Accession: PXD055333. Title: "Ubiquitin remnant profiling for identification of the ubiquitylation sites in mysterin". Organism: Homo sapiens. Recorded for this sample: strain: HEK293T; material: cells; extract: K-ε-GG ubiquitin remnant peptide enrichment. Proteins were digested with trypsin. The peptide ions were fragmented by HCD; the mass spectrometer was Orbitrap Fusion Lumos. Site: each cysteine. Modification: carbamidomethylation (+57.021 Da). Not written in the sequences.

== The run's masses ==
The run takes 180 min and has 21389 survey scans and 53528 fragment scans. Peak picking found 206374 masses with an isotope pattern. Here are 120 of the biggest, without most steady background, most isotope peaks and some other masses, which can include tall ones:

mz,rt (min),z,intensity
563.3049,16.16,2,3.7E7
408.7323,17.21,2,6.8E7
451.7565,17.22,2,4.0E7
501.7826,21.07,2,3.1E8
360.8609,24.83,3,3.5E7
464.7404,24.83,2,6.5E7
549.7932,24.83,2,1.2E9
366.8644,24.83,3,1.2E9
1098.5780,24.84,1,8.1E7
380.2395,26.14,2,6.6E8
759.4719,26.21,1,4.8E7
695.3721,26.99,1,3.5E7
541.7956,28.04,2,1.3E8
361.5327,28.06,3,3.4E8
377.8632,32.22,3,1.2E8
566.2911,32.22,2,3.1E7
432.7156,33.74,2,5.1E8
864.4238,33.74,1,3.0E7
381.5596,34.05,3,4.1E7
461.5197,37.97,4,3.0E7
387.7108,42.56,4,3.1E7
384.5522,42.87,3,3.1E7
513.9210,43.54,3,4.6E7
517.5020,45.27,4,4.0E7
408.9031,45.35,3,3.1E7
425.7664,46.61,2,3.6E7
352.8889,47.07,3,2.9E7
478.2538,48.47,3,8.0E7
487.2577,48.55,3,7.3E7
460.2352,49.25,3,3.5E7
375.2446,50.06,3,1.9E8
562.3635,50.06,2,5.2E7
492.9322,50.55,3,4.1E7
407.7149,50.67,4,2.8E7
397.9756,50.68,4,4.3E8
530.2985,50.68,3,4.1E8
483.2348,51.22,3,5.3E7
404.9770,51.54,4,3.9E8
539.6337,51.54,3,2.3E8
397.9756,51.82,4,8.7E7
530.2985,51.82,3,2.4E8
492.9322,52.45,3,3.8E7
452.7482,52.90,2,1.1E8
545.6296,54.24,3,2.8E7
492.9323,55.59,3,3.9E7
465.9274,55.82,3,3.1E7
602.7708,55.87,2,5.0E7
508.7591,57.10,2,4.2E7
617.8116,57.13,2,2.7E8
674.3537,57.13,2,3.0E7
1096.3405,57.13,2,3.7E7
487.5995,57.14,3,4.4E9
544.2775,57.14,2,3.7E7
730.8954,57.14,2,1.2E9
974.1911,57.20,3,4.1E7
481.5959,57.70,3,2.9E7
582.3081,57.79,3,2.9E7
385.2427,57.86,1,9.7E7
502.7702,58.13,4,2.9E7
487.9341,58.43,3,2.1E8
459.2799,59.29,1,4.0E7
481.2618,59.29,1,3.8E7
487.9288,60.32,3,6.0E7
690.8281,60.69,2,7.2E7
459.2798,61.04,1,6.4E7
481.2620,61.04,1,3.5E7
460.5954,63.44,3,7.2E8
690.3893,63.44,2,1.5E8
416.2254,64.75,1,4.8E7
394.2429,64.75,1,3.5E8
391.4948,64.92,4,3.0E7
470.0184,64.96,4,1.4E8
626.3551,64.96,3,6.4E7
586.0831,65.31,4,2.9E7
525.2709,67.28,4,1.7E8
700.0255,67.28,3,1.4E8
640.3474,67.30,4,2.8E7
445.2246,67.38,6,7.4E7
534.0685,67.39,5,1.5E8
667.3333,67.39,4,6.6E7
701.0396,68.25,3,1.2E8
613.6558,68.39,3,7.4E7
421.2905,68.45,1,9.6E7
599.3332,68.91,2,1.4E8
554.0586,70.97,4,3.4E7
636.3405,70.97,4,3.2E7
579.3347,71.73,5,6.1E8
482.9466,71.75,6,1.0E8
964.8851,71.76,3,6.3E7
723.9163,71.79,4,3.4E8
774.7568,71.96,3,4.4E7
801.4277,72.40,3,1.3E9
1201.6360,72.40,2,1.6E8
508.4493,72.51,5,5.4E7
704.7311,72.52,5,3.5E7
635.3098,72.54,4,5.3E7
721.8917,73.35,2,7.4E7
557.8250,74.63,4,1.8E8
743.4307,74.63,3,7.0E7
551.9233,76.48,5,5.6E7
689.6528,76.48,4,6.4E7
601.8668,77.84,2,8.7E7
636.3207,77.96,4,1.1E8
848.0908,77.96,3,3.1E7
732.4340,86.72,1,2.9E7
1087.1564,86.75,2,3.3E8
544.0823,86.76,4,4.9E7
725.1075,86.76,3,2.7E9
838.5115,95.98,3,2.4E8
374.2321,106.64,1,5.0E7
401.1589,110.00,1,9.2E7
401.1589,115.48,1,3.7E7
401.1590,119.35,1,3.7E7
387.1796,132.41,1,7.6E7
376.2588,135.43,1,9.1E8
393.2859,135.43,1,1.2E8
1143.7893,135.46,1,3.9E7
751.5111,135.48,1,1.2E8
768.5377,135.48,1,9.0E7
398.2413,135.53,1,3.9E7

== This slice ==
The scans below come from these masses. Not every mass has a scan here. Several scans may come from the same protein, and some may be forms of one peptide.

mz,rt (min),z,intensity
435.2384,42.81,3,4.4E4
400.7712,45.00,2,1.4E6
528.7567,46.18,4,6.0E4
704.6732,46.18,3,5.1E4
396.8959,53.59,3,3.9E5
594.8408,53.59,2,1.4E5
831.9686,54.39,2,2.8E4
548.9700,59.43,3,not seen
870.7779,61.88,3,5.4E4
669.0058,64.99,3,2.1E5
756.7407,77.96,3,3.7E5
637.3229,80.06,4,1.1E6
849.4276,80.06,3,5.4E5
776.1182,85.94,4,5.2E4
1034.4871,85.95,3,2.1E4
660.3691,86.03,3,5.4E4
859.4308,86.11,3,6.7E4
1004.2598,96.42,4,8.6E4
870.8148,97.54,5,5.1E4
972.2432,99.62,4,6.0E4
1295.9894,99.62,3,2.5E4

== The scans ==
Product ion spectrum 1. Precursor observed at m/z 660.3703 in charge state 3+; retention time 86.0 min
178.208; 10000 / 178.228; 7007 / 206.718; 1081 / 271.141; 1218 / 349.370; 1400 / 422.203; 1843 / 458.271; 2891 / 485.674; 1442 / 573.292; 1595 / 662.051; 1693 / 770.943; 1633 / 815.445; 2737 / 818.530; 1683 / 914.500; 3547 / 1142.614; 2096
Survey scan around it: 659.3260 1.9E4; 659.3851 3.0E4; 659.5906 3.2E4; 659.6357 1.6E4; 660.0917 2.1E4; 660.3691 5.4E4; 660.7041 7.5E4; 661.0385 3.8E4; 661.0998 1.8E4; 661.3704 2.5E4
Top hit: GGPNIITLADIVK(gg)DPVSR
ID confidence: probable, 90%
From: Casein kinase II subunit alpha (CSNK2A1, P68400) (or a close relative)
Peak labels: [(422.203, "b5-NH3"), (458.271, "y4"), (573.292, "y5"), (770.943, "y13++"), (815.445, "y6"), (914.500, "y7"), (1142.614, "y9")]

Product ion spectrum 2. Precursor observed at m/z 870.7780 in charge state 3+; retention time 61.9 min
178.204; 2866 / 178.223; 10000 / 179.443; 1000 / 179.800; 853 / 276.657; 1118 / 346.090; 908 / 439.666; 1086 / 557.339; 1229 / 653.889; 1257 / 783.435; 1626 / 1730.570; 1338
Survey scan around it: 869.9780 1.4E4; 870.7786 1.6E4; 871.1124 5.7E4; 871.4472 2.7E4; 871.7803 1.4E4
Top hit: LSQPGQLMSQPSTASNSLPEPAK(gg)K
ID confidence: uncertain, 55%
Next best: LSQPGQLMSQPSTASNSLPEPAKK(gg) (outside chance, 5%); other (uncertain, 40%)
From: Inhibitor of nuclear factor kappa-B kinase subunit beta (IKBKB, O14920), if the peptide is right
Peak labels (best match): [(557.339, "y4"), (783.435, "y6")]

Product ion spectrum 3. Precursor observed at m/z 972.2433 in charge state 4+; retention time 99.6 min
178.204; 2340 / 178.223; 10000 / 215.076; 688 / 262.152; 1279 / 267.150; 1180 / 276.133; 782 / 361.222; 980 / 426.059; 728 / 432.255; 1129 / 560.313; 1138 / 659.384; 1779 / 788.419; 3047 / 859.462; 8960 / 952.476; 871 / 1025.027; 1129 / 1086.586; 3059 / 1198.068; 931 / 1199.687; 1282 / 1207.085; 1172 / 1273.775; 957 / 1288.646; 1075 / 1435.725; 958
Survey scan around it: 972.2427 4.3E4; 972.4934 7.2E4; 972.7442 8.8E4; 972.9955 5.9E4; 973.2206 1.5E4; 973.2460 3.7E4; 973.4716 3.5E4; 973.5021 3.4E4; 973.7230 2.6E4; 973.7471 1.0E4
Top hit: FFTGSLAEVEK(gg)SNSQVVEEQSYLLNIAEVQAVSR
ID confidence: probable, 90%
From: E3 ubiquitin-protein ligase TRIM32 (TRIM32, Q13049)
Peak labels: [(262.152, "y2"), (267.150, "a2"), (361.222, "y3"), (432.255, "y4"), (560.313, "y5"), (659.384, "y6"), (788.419, "y7"), (859.462, "y8"), (952.476, "b9"), (1086.586, "y10"), (1199.687, "y11")]

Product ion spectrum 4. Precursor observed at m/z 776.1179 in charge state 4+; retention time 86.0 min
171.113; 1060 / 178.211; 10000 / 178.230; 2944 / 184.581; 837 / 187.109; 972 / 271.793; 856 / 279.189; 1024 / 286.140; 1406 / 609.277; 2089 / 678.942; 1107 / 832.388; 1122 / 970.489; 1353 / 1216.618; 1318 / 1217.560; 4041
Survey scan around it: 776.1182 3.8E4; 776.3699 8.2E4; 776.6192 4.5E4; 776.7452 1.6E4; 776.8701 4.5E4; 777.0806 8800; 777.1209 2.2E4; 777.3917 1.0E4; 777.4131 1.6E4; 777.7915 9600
Top hit: GLDVEDVK(gg)FVINYDYPNSSEDYIHR
ID confidence: probable, 90%
From: Probable ATP-dependent RNA helicase DDX5 (DDX5, P17844)
Peak labels: [(171.113, "b2"), (286.140, "b3"), (609.277, "y10++"), (832.388, "y6"), (970.489, "b8"), (1216.618, "b10"), (1217.560, "y10")]

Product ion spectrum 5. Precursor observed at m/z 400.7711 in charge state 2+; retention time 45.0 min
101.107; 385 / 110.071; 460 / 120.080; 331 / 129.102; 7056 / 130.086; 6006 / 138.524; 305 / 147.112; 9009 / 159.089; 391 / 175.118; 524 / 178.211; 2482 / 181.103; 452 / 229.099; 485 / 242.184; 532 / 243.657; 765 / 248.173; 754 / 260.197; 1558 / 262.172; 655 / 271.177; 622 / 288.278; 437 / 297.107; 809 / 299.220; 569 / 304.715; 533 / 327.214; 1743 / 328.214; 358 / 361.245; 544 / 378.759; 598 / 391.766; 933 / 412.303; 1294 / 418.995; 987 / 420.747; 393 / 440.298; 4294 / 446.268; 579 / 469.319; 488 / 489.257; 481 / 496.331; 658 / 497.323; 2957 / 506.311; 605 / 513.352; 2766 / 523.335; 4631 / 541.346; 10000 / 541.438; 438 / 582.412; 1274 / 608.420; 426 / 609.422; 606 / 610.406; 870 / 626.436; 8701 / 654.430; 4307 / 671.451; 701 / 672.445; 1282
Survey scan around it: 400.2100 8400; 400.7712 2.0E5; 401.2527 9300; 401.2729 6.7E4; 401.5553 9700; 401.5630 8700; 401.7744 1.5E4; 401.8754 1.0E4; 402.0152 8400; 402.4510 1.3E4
Top hit: no reliable match

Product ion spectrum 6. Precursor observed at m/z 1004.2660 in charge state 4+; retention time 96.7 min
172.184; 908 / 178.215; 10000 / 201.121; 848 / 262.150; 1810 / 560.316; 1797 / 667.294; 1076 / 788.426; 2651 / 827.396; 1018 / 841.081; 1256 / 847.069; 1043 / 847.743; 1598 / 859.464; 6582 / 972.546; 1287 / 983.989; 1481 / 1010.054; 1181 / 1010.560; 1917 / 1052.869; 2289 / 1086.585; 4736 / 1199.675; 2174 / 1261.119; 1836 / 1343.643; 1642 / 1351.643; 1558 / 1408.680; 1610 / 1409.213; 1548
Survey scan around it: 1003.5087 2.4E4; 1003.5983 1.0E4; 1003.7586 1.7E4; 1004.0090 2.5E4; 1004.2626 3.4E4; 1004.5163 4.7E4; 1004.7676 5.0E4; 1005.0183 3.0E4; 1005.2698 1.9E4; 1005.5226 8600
Compared with scan 3, this peptide measures about 128.09 Da heavier. Recurring here: that scan's y2, y5, y7, y8, y10 and y11.
Top hit: KFFTGSLAEVEK(gg)SNSQVVEEQSYLLNIAEVQAVSR
ID confidence: uncertain, 60%
Next best: K(gg)FFTGSLAEVEKSNSQVVEEQSYLLNIAEVQAVSR (outside chance, 25%)
From: E3 ubiquitin-protein ligase TRIM32 (TRIM32, Q13049)
Peak labels (best match): [(201.121, "int. SL"), (262.150, "y2"), (560.316, "y5"), (788.426, "y7"), (847.069, "b22+++"), (859.464, "y8"), (972.546, "y9"), (983.989, "b17++"), (1086.585, "y10"), (1199.675, "y11"), (1261.119, "b22-H2O++"), (1351.643, "b23++")]

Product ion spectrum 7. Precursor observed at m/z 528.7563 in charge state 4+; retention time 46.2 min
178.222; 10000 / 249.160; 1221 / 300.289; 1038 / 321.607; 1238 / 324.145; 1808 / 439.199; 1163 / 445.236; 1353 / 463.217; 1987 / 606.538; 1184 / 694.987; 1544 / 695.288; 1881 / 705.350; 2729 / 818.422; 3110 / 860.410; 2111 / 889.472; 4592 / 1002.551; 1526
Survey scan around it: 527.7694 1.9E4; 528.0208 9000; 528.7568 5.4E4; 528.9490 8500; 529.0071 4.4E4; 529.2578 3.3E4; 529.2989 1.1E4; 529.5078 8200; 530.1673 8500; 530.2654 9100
Top hit: WHNQETGEQIAIK(gg)QCR
ID confidence: probable, 90%
From: Inhibitor of nuclear factor kappa-B kinase subunit beta (IKBKB, O14920)
Peak labels: [(324.145, "b2"), (445.236, "y6++"), (463.217, "y3"), (695.288, "b5"), (705.350, "y4"), (818.422, "y5"), (889.472, "y6"), (1002.551, "y7")]

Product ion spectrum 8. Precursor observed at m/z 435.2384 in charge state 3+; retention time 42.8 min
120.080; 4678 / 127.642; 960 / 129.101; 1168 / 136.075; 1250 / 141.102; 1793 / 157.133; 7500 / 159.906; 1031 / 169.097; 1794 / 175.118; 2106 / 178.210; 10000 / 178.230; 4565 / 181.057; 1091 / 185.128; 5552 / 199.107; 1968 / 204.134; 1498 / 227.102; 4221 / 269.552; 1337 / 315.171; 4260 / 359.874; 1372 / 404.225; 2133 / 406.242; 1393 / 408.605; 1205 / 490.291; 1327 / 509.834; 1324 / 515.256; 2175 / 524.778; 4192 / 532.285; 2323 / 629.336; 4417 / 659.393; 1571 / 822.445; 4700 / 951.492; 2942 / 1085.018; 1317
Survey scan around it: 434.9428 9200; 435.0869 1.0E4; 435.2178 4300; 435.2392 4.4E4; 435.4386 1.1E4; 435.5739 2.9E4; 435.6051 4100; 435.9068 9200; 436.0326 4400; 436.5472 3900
Top hit: ALAPEYAK(gg)AAGK
ID confidence: probable, 95%
From: Protein disulfide-isomerase (P4HB, P07237)
Peak labels: [(129.101, "y1-H2O"), (136.075, "imm Y"), (157.133, "a2"), (185.128, "b2"), (204.134, "y2"), (524.778, "y9++"), (659.393, "y6"), (822.445, "y7"), (951.492, "y8")]

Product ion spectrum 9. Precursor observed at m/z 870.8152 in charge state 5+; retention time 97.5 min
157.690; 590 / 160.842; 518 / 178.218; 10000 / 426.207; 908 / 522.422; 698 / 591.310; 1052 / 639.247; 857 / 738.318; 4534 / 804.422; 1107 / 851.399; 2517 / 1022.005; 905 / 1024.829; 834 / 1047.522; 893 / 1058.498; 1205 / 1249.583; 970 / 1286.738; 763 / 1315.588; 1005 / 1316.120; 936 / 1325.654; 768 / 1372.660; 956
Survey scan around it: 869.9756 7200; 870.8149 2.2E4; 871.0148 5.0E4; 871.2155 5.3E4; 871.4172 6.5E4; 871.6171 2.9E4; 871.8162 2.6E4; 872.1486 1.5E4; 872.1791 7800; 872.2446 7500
Top hit: NHSEGGGVIVNNTESILMSYDHVELTFNDMK(gg)NVPEAFK
ID confidence: uncertain, 60%
Next best: other (uncertain, 40%)
From: WW domain-binding protein 2 (WBP2, Q969T9), if the peptide is right
Peak labels: [(426.207, "b9++"), (591.310, "y5"), (639.247, "b7"), (738.318, "b8"), (804.422, "y7"), (851.399, "b9"), (1058.498, "b29+++"), (1249.583, "y20++")]

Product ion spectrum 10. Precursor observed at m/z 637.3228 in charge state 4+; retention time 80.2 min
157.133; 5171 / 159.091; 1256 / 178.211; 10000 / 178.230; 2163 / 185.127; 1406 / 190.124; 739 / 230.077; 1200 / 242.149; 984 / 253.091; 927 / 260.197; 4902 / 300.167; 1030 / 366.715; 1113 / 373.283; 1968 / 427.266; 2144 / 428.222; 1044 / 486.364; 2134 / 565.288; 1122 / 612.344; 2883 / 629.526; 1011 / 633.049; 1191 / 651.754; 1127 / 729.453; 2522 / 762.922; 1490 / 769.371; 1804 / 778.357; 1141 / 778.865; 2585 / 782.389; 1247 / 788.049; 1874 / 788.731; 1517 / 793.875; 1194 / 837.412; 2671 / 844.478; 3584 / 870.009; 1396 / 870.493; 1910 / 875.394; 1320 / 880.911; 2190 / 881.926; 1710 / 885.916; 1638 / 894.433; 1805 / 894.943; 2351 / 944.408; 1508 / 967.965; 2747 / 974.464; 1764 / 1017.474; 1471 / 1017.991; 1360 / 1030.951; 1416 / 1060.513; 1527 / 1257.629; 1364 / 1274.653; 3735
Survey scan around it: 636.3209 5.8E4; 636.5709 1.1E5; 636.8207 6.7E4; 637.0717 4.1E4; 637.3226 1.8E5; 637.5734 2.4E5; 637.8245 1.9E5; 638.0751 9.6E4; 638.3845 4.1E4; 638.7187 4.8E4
Top hit: ALK(gg)GQFNFDHPDAFDNELILK
ID confidence: secure, 99%
From: Uridine-cytidine kinase 2 (UCK2, Q9BZX2)
Peak labels: [(157.133, "a2"), (185.127, "b2"), (230.077, "int. DN"), (253.091, "int. DH"), (260.197, "y2"), (300.167, "int. K(gg)G"), (373.283, "y3"), (427.266, "b3"), (428.222, "b7-H2O++"), (486.364, "y4"), (612.344, "b5"), (729.453, "y6"), (769.371, "b13-H2O++"), (778.357, "b13++"), (788.049, "y19+++"), (837.412, "y14++"), (844.478, "y7"), (885.916, "y15-NH3++"), (894.433, "y15++"), (967.965, "y16++"), (1030.951, "b17++"), (1060.513, "y18++"), (1257.629, "y11-NH3"), (1274.653, "y11")]

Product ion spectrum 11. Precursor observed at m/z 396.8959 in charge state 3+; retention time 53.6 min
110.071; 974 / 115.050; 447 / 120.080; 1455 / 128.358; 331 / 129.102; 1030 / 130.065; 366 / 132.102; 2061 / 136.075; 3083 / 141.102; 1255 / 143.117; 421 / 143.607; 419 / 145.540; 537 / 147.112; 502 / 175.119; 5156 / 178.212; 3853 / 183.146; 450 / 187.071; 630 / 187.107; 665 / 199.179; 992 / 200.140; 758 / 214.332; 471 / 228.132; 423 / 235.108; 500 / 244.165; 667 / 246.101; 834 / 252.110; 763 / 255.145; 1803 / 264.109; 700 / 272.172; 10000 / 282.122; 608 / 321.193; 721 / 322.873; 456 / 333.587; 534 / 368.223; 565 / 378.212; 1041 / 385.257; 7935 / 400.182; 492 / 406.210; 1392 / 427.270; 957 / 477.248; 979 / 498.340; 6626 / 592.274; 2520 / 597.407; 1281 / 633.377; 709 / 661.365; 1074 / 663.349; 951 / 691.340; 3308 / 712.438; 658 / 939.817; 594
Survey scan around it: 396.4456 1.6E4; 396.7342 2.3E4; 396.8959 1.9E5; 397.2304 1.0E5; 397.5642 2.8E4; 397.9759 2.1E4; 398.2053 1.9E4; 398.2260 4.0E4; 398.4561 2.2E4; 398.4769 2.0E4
Top hit: K(gg)YADVIIPR
ID confidence: secure, 99%
From: Uridine-cytidine kinase 2 (UCK2, Q9BZX2) (or a close relative)
Peak labels: [(136.075, "imm Y"), (175.119, "y1"), (187.071, "int. AD"), (235.108, "int. YA"), (255.145, "y2-NH3"), (272.172, "y2"), (368.223, "y3-NH3"), (378.212, "a2"), (385.257, "y3"), (406.210, "b2"), (477.248, "b3"), (498.340, "y4"), (592.274, "b4"), (597.407, "y5"), (663.349, "a5"), (691.340, "b5"), (712.438, "y6")]

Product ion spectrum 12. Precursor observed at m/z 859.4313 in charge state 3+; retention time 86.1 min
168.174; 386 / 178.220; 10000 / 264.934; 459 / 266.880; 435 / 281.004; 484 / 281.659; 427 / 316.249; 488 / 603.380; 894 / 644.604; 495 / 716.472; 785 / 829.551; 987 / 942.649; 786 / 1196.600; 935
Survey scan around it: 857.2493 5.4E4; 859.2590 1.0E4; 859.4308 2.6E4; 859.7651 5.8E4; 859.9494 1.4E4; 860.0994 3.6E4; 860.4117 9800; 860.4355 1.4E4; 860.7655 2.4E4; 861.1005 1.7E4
Top hit: GQFNFDHPDAFDNELILK(gg)TLK
ID confidence: uncertain, 55%
Next best: other (uncertain, 45%)
From: Uridine-cytidine kinase 2 (UCK2, Q9BZX2), if the peptide is right
Peak labels: [(603.380, "y4"), (716.472, "y5"), (829.551, "y6"), (942.649, "y7")]

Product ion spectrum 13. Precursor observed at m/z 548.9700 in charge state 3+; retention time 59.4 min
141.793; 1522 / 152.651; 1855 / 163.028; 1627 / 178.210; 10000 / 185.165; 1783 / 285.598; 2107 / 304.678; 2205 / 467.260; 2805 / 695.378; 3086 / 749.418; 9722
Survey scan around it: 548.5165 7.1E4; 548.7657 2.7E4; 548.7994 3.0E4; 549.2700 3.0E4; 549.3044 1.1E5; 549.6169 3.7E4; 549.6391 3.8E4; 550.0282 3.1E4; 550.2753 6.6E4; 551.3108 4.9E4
Top hit: QIK(gg)LDPSPQTIYK
ID confidence: uncertain, 60%
Next best: other (uncertain, 40%)
From: Eukaryotic translation initiation factor 4 gamma 2 (EIF4G2, P78344), if the peptide is right
Peak labels: [(467.260, "y8++"), (695.378, "b5-NH3"), (749.418, "y6")]

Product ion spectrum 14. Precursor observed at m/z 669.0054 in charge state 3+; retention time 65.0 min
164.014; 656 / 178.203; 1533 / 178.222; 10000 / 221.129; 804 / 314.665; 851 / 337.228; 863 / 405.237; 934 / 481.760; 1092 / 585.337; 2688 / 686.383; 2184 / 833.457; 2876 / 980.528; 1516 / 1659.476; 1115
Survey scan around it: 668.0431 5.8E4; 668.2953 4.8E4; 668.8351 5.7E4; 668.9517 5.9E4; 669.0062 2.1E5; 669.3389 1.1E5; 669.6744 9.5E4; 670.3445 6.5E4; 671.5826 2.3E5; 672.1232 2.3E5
Top hit: STK(gg)TGTAYTFFTPNNIK
ID confidence: probable, 90%
From: Probable ATP-dependent RNA helicase DDX5 (DDX5, P17844)
Peak labels: [(481.760, "y8-H2O++"), (585.337, "y5"), (686.383, "y6"), (833.457, "y7"), (980.528, "y8")]

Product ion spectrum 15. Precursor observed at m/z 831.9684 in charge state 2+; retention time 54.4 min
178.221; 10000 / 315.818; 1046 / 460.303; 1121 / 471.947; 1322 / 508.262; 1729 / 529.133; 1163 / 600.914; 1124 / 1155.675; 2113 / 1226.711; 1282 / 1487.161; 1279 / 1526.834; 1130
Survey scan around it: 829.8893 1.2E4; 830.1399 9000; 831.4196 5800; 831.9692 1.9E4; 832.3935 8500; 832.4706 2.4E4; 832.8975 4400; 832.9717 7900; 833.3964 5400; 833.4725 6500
Top hit: HGK(gg)APILIATDVASR
ID confidence: uncertain, 60%
Next best: other (uncertain, 40%)
From: Probable ATP-dependent RNA helicase DDX5 (DDX5, P17844), if the peptide is right
Peak labels: [(508.262, "b4"), (1155.675, "y11"), (1226.711, "y12")]

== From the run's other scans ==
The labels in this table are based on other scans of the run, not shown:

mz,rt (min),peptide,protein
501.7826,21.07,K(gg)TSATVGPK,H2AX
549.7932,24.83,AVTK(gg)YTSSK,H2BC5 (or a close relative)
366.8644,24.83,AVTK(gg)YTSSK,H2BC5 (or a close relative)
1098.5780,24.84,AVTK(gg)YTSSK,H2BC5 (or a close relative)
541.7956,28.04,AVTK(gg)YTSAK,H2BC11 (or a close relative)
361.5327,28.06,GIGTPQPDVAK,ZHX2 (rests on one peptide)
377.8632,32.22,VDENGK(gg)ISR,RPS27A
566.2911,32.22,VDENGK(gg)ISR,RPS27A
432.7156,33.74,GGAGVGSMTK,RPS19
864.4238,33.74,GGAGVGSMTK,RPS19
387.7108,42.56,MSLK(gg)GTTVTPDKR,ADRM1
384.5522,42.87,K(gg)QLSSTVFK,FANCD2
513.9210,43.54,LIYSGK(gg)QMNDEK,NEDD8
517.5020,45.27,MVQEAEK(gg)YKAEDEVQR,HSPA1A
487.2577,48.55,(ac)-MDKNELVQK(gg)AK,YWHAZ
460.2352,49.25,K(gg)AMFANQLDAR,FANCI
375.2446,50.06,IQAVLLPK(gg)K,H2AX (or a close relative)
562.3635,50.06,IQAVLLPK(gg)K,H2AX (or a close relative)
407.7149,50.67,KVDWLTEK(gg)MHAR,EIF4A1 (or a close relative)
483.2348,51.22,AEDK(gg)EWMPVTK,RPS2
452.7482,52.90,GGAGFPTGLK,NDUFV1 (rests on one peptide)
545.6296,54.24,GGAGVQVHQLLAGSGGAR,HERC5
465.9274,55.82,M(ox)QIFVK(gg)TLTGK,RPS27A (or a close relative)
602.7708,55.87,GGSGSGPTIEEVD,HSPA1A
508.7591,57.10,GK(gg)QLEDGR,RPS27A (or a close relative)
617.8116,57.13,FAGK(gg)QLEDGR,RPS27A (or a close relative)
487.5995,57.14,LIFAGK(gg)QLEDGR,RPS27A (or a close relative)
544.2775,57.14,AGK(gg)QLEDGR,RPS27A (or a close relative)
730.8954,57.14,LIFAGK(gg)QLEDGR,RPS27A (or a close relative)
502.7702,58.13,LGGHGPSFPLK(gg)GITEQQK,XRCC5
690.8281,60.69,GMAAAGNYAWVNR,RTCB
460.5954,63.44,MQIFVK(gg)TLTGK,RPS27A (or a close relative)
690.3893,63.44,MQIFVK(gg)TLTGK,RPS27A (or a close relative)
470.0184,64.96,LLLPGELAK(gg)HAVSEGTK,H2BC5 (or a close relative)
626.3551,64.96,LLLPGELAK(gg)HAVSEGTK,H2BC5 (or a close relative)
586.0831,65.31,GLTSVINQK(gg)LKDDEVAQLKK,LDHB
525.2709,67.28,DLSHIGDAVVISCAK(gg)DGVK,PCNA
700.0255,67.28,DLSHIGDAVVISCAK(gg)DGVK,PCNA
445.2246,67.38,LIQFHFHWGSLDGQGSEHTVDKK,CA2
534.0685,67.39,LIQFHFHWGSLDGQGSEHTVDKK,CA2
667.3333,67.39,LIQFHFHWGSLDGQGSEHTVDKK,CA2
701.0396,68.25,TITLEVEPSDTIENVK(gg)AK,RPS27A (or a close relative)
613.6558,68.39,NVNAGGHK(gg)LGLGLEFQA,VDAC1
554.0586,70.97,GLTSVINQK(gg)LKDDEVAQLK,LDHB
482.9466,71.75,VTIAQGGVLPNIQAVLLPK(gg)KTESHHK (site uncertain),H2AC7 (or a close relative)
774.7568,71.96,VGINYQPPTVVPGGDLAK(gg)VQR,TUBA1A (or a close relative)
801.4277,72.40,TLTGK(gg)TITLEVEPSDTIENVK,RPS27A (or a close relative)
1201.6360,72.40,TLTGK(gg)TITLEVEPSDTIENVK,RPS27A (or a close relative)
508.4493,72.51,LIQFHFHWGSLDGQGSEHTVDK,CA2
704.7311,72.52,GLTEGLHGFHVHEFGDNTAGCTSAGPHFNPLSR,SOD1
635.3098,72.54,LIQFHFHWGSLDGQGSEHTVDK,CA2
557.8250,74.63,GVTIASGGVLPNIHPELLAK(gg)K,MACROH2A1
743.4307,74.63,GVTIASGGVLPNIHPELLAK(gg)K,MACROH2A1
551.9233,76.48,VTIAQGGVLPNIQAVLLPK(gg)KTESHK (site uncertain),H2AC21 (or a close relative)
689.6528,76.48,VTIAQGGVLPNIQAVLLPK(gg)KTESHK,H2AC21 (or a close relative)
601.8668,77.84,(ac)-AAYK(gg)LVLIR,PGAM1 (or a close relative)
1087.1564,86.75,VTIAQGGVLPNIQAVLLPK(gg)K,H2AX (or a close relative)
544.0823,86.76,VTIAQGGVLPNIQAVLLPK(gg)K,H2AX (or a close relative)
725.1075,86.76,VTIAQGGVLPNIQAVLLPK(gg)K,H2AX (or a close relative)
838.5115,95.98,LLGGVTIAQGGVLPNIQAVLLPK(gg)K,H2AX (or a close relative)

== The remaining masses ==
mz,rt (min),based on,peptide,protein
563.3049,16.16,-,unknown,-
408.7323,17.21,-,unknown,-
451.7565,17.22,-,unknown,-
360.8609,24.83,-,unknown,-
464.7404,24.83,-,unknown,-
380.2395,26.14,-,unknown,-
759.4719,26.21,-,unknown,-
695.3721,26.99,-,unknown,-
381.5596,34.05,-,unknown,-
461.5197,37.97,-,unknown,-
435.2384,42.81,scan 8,ALAPEYAK(gg)AAGK,P4HB
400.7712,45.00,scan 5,unknown,-
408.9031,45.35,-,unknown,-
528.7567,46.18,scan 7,WHNQETGEQIAIK(gg)QCR,IKBKB
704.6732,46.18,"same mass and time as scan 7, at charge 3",WHNQETGEQIAIK(gg)QCR,IKBKB
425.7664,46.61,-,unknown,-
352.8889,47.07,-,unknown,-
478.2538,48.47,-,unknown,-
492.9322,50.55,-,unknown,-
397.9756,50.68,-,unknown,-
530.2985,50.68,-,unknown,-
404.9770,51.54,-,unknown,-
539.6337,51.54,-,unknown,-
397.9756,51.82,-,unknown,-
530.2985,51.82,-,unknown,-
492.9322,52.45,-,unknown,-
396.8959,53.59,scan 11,K(gg)YADVIIPR,UCK2 (or a close relative)
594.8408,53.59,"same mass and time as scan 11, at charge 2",K(gg)YADVIIPR,UCK2 (or a close relative)
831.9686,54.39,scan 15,HGK(gg)APILIATDVASR (uncertain),"DDX5, if the peptide is right"
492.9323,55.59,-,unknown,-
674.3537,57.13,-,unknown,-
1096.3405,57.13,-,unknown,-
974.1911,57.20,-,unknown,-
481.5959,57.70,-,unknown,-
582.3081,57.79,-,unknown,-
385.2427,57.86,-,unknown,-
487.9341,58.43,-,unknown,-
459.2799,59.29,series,"likely an ethoxylated polymer, in a series 44.026 Da apart in neutral mass",-
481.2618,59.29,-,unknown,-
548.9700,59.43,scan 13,QIK(gg)LDPSPQTIYK (uncertain),"EIF4G2, if the peptide is right"
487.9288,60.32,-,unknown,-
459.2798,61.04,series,"likely an ethoxylated polymer, in a series 44.026 Da apart in neutral mass",-
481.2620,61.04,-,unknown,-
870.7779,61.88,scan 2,LSQPGQLMSQPSTASNSLPEPAK(gg)K (uncertain),"IKBKB, if the peptide is right"
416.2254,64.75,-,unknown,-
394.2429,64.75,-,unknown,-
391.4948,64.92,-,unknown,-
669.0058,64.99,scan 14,STK(gg)TGTAYTFFTPNNIK,DDX5
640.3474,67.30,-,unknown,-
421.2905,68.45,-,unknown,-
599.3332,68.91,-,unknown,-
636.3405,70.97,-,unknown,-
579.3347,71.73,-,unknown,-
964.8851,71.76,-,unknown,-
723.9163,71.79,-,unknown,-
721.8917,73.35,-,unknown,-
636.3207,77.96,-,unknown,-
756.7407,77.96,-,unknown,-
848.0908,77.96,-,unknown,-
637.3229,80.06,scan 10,ALK(gg)GQFNFDHPDAFDNELILK,UCK2
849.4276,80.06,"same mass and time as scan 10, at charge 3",ALK(gg)GQFNFDHPDAFDNELILK,UCK2
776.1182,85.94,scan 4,GLDVEDVK(gg)FVINYDYPNSSEDYIHR,DDX5
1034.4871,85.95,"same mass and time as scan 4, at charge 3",GLDVEDVK(gg)FVINYDYPNSSEDYIHR,DDX5
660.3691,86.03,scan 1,GGPNIITLADIVK(gg)DPVSR,CSNK2A1 (or a close relative)
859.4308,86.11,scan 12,GQFNFDHPDAFDNELILK(gg)TLK (uncertain),"UCK2, if the peptide is right"
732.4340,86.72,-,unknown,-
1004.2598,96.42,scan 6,KFFTGSLAEVEK(gg)SNSQVVEEQSYLLNIAEVQAVSR (site uncertain),TRIM32
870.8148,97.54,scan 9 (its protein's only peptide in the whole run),NHSEGGGVIVNNTESILMSYDHVELTFNDMK(gg)NVPEAFK (uncertain),"WBP2, if the peptide is right (rests on one peptide)"
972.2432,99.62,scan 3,FFTGSLAEVEK(gg)SNSQVVEEQSYLLNIAEVQAVSR,TRIM32
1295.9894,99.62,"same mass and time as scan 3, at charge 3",FFTGSLAEVEK(gg)SNSQVVEEQSYLLNIAEVQAVSR,TRIM32
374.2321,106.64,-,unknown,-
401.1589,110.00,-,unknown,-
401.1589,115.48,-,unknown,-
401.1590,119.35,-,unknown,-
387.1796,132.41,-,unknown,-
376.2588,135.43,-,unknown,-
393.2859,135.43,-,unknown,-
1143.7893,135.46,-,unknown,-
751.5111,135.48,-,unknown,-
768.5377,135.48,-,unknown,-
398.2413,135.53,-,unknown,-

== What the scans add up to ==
- Scans 3 and 6: 2 peptides of E3 ubiquitin-protein ligase TRIM32 (TRIM32, Q13049). These scans cover residues 204-238 of its 653 residues.
- Scans 4 and 14: 2 peptides of Probable ATP-dependent RNA helicase DDX5 (DDX5, P17844). These scans cover residues 404-428 and 435-451 of its 614 residues. Scan 15 may belong here too.
- Scans 10 and 11: 2 peptides of Uridine-cytidine kinase 2 (UCK2, Q9BZX2). These scans cover residues 76-96 and 202-210 of its 261 residues. 1 of the peptides could also come from a close relative. Scan 12 may belong here too.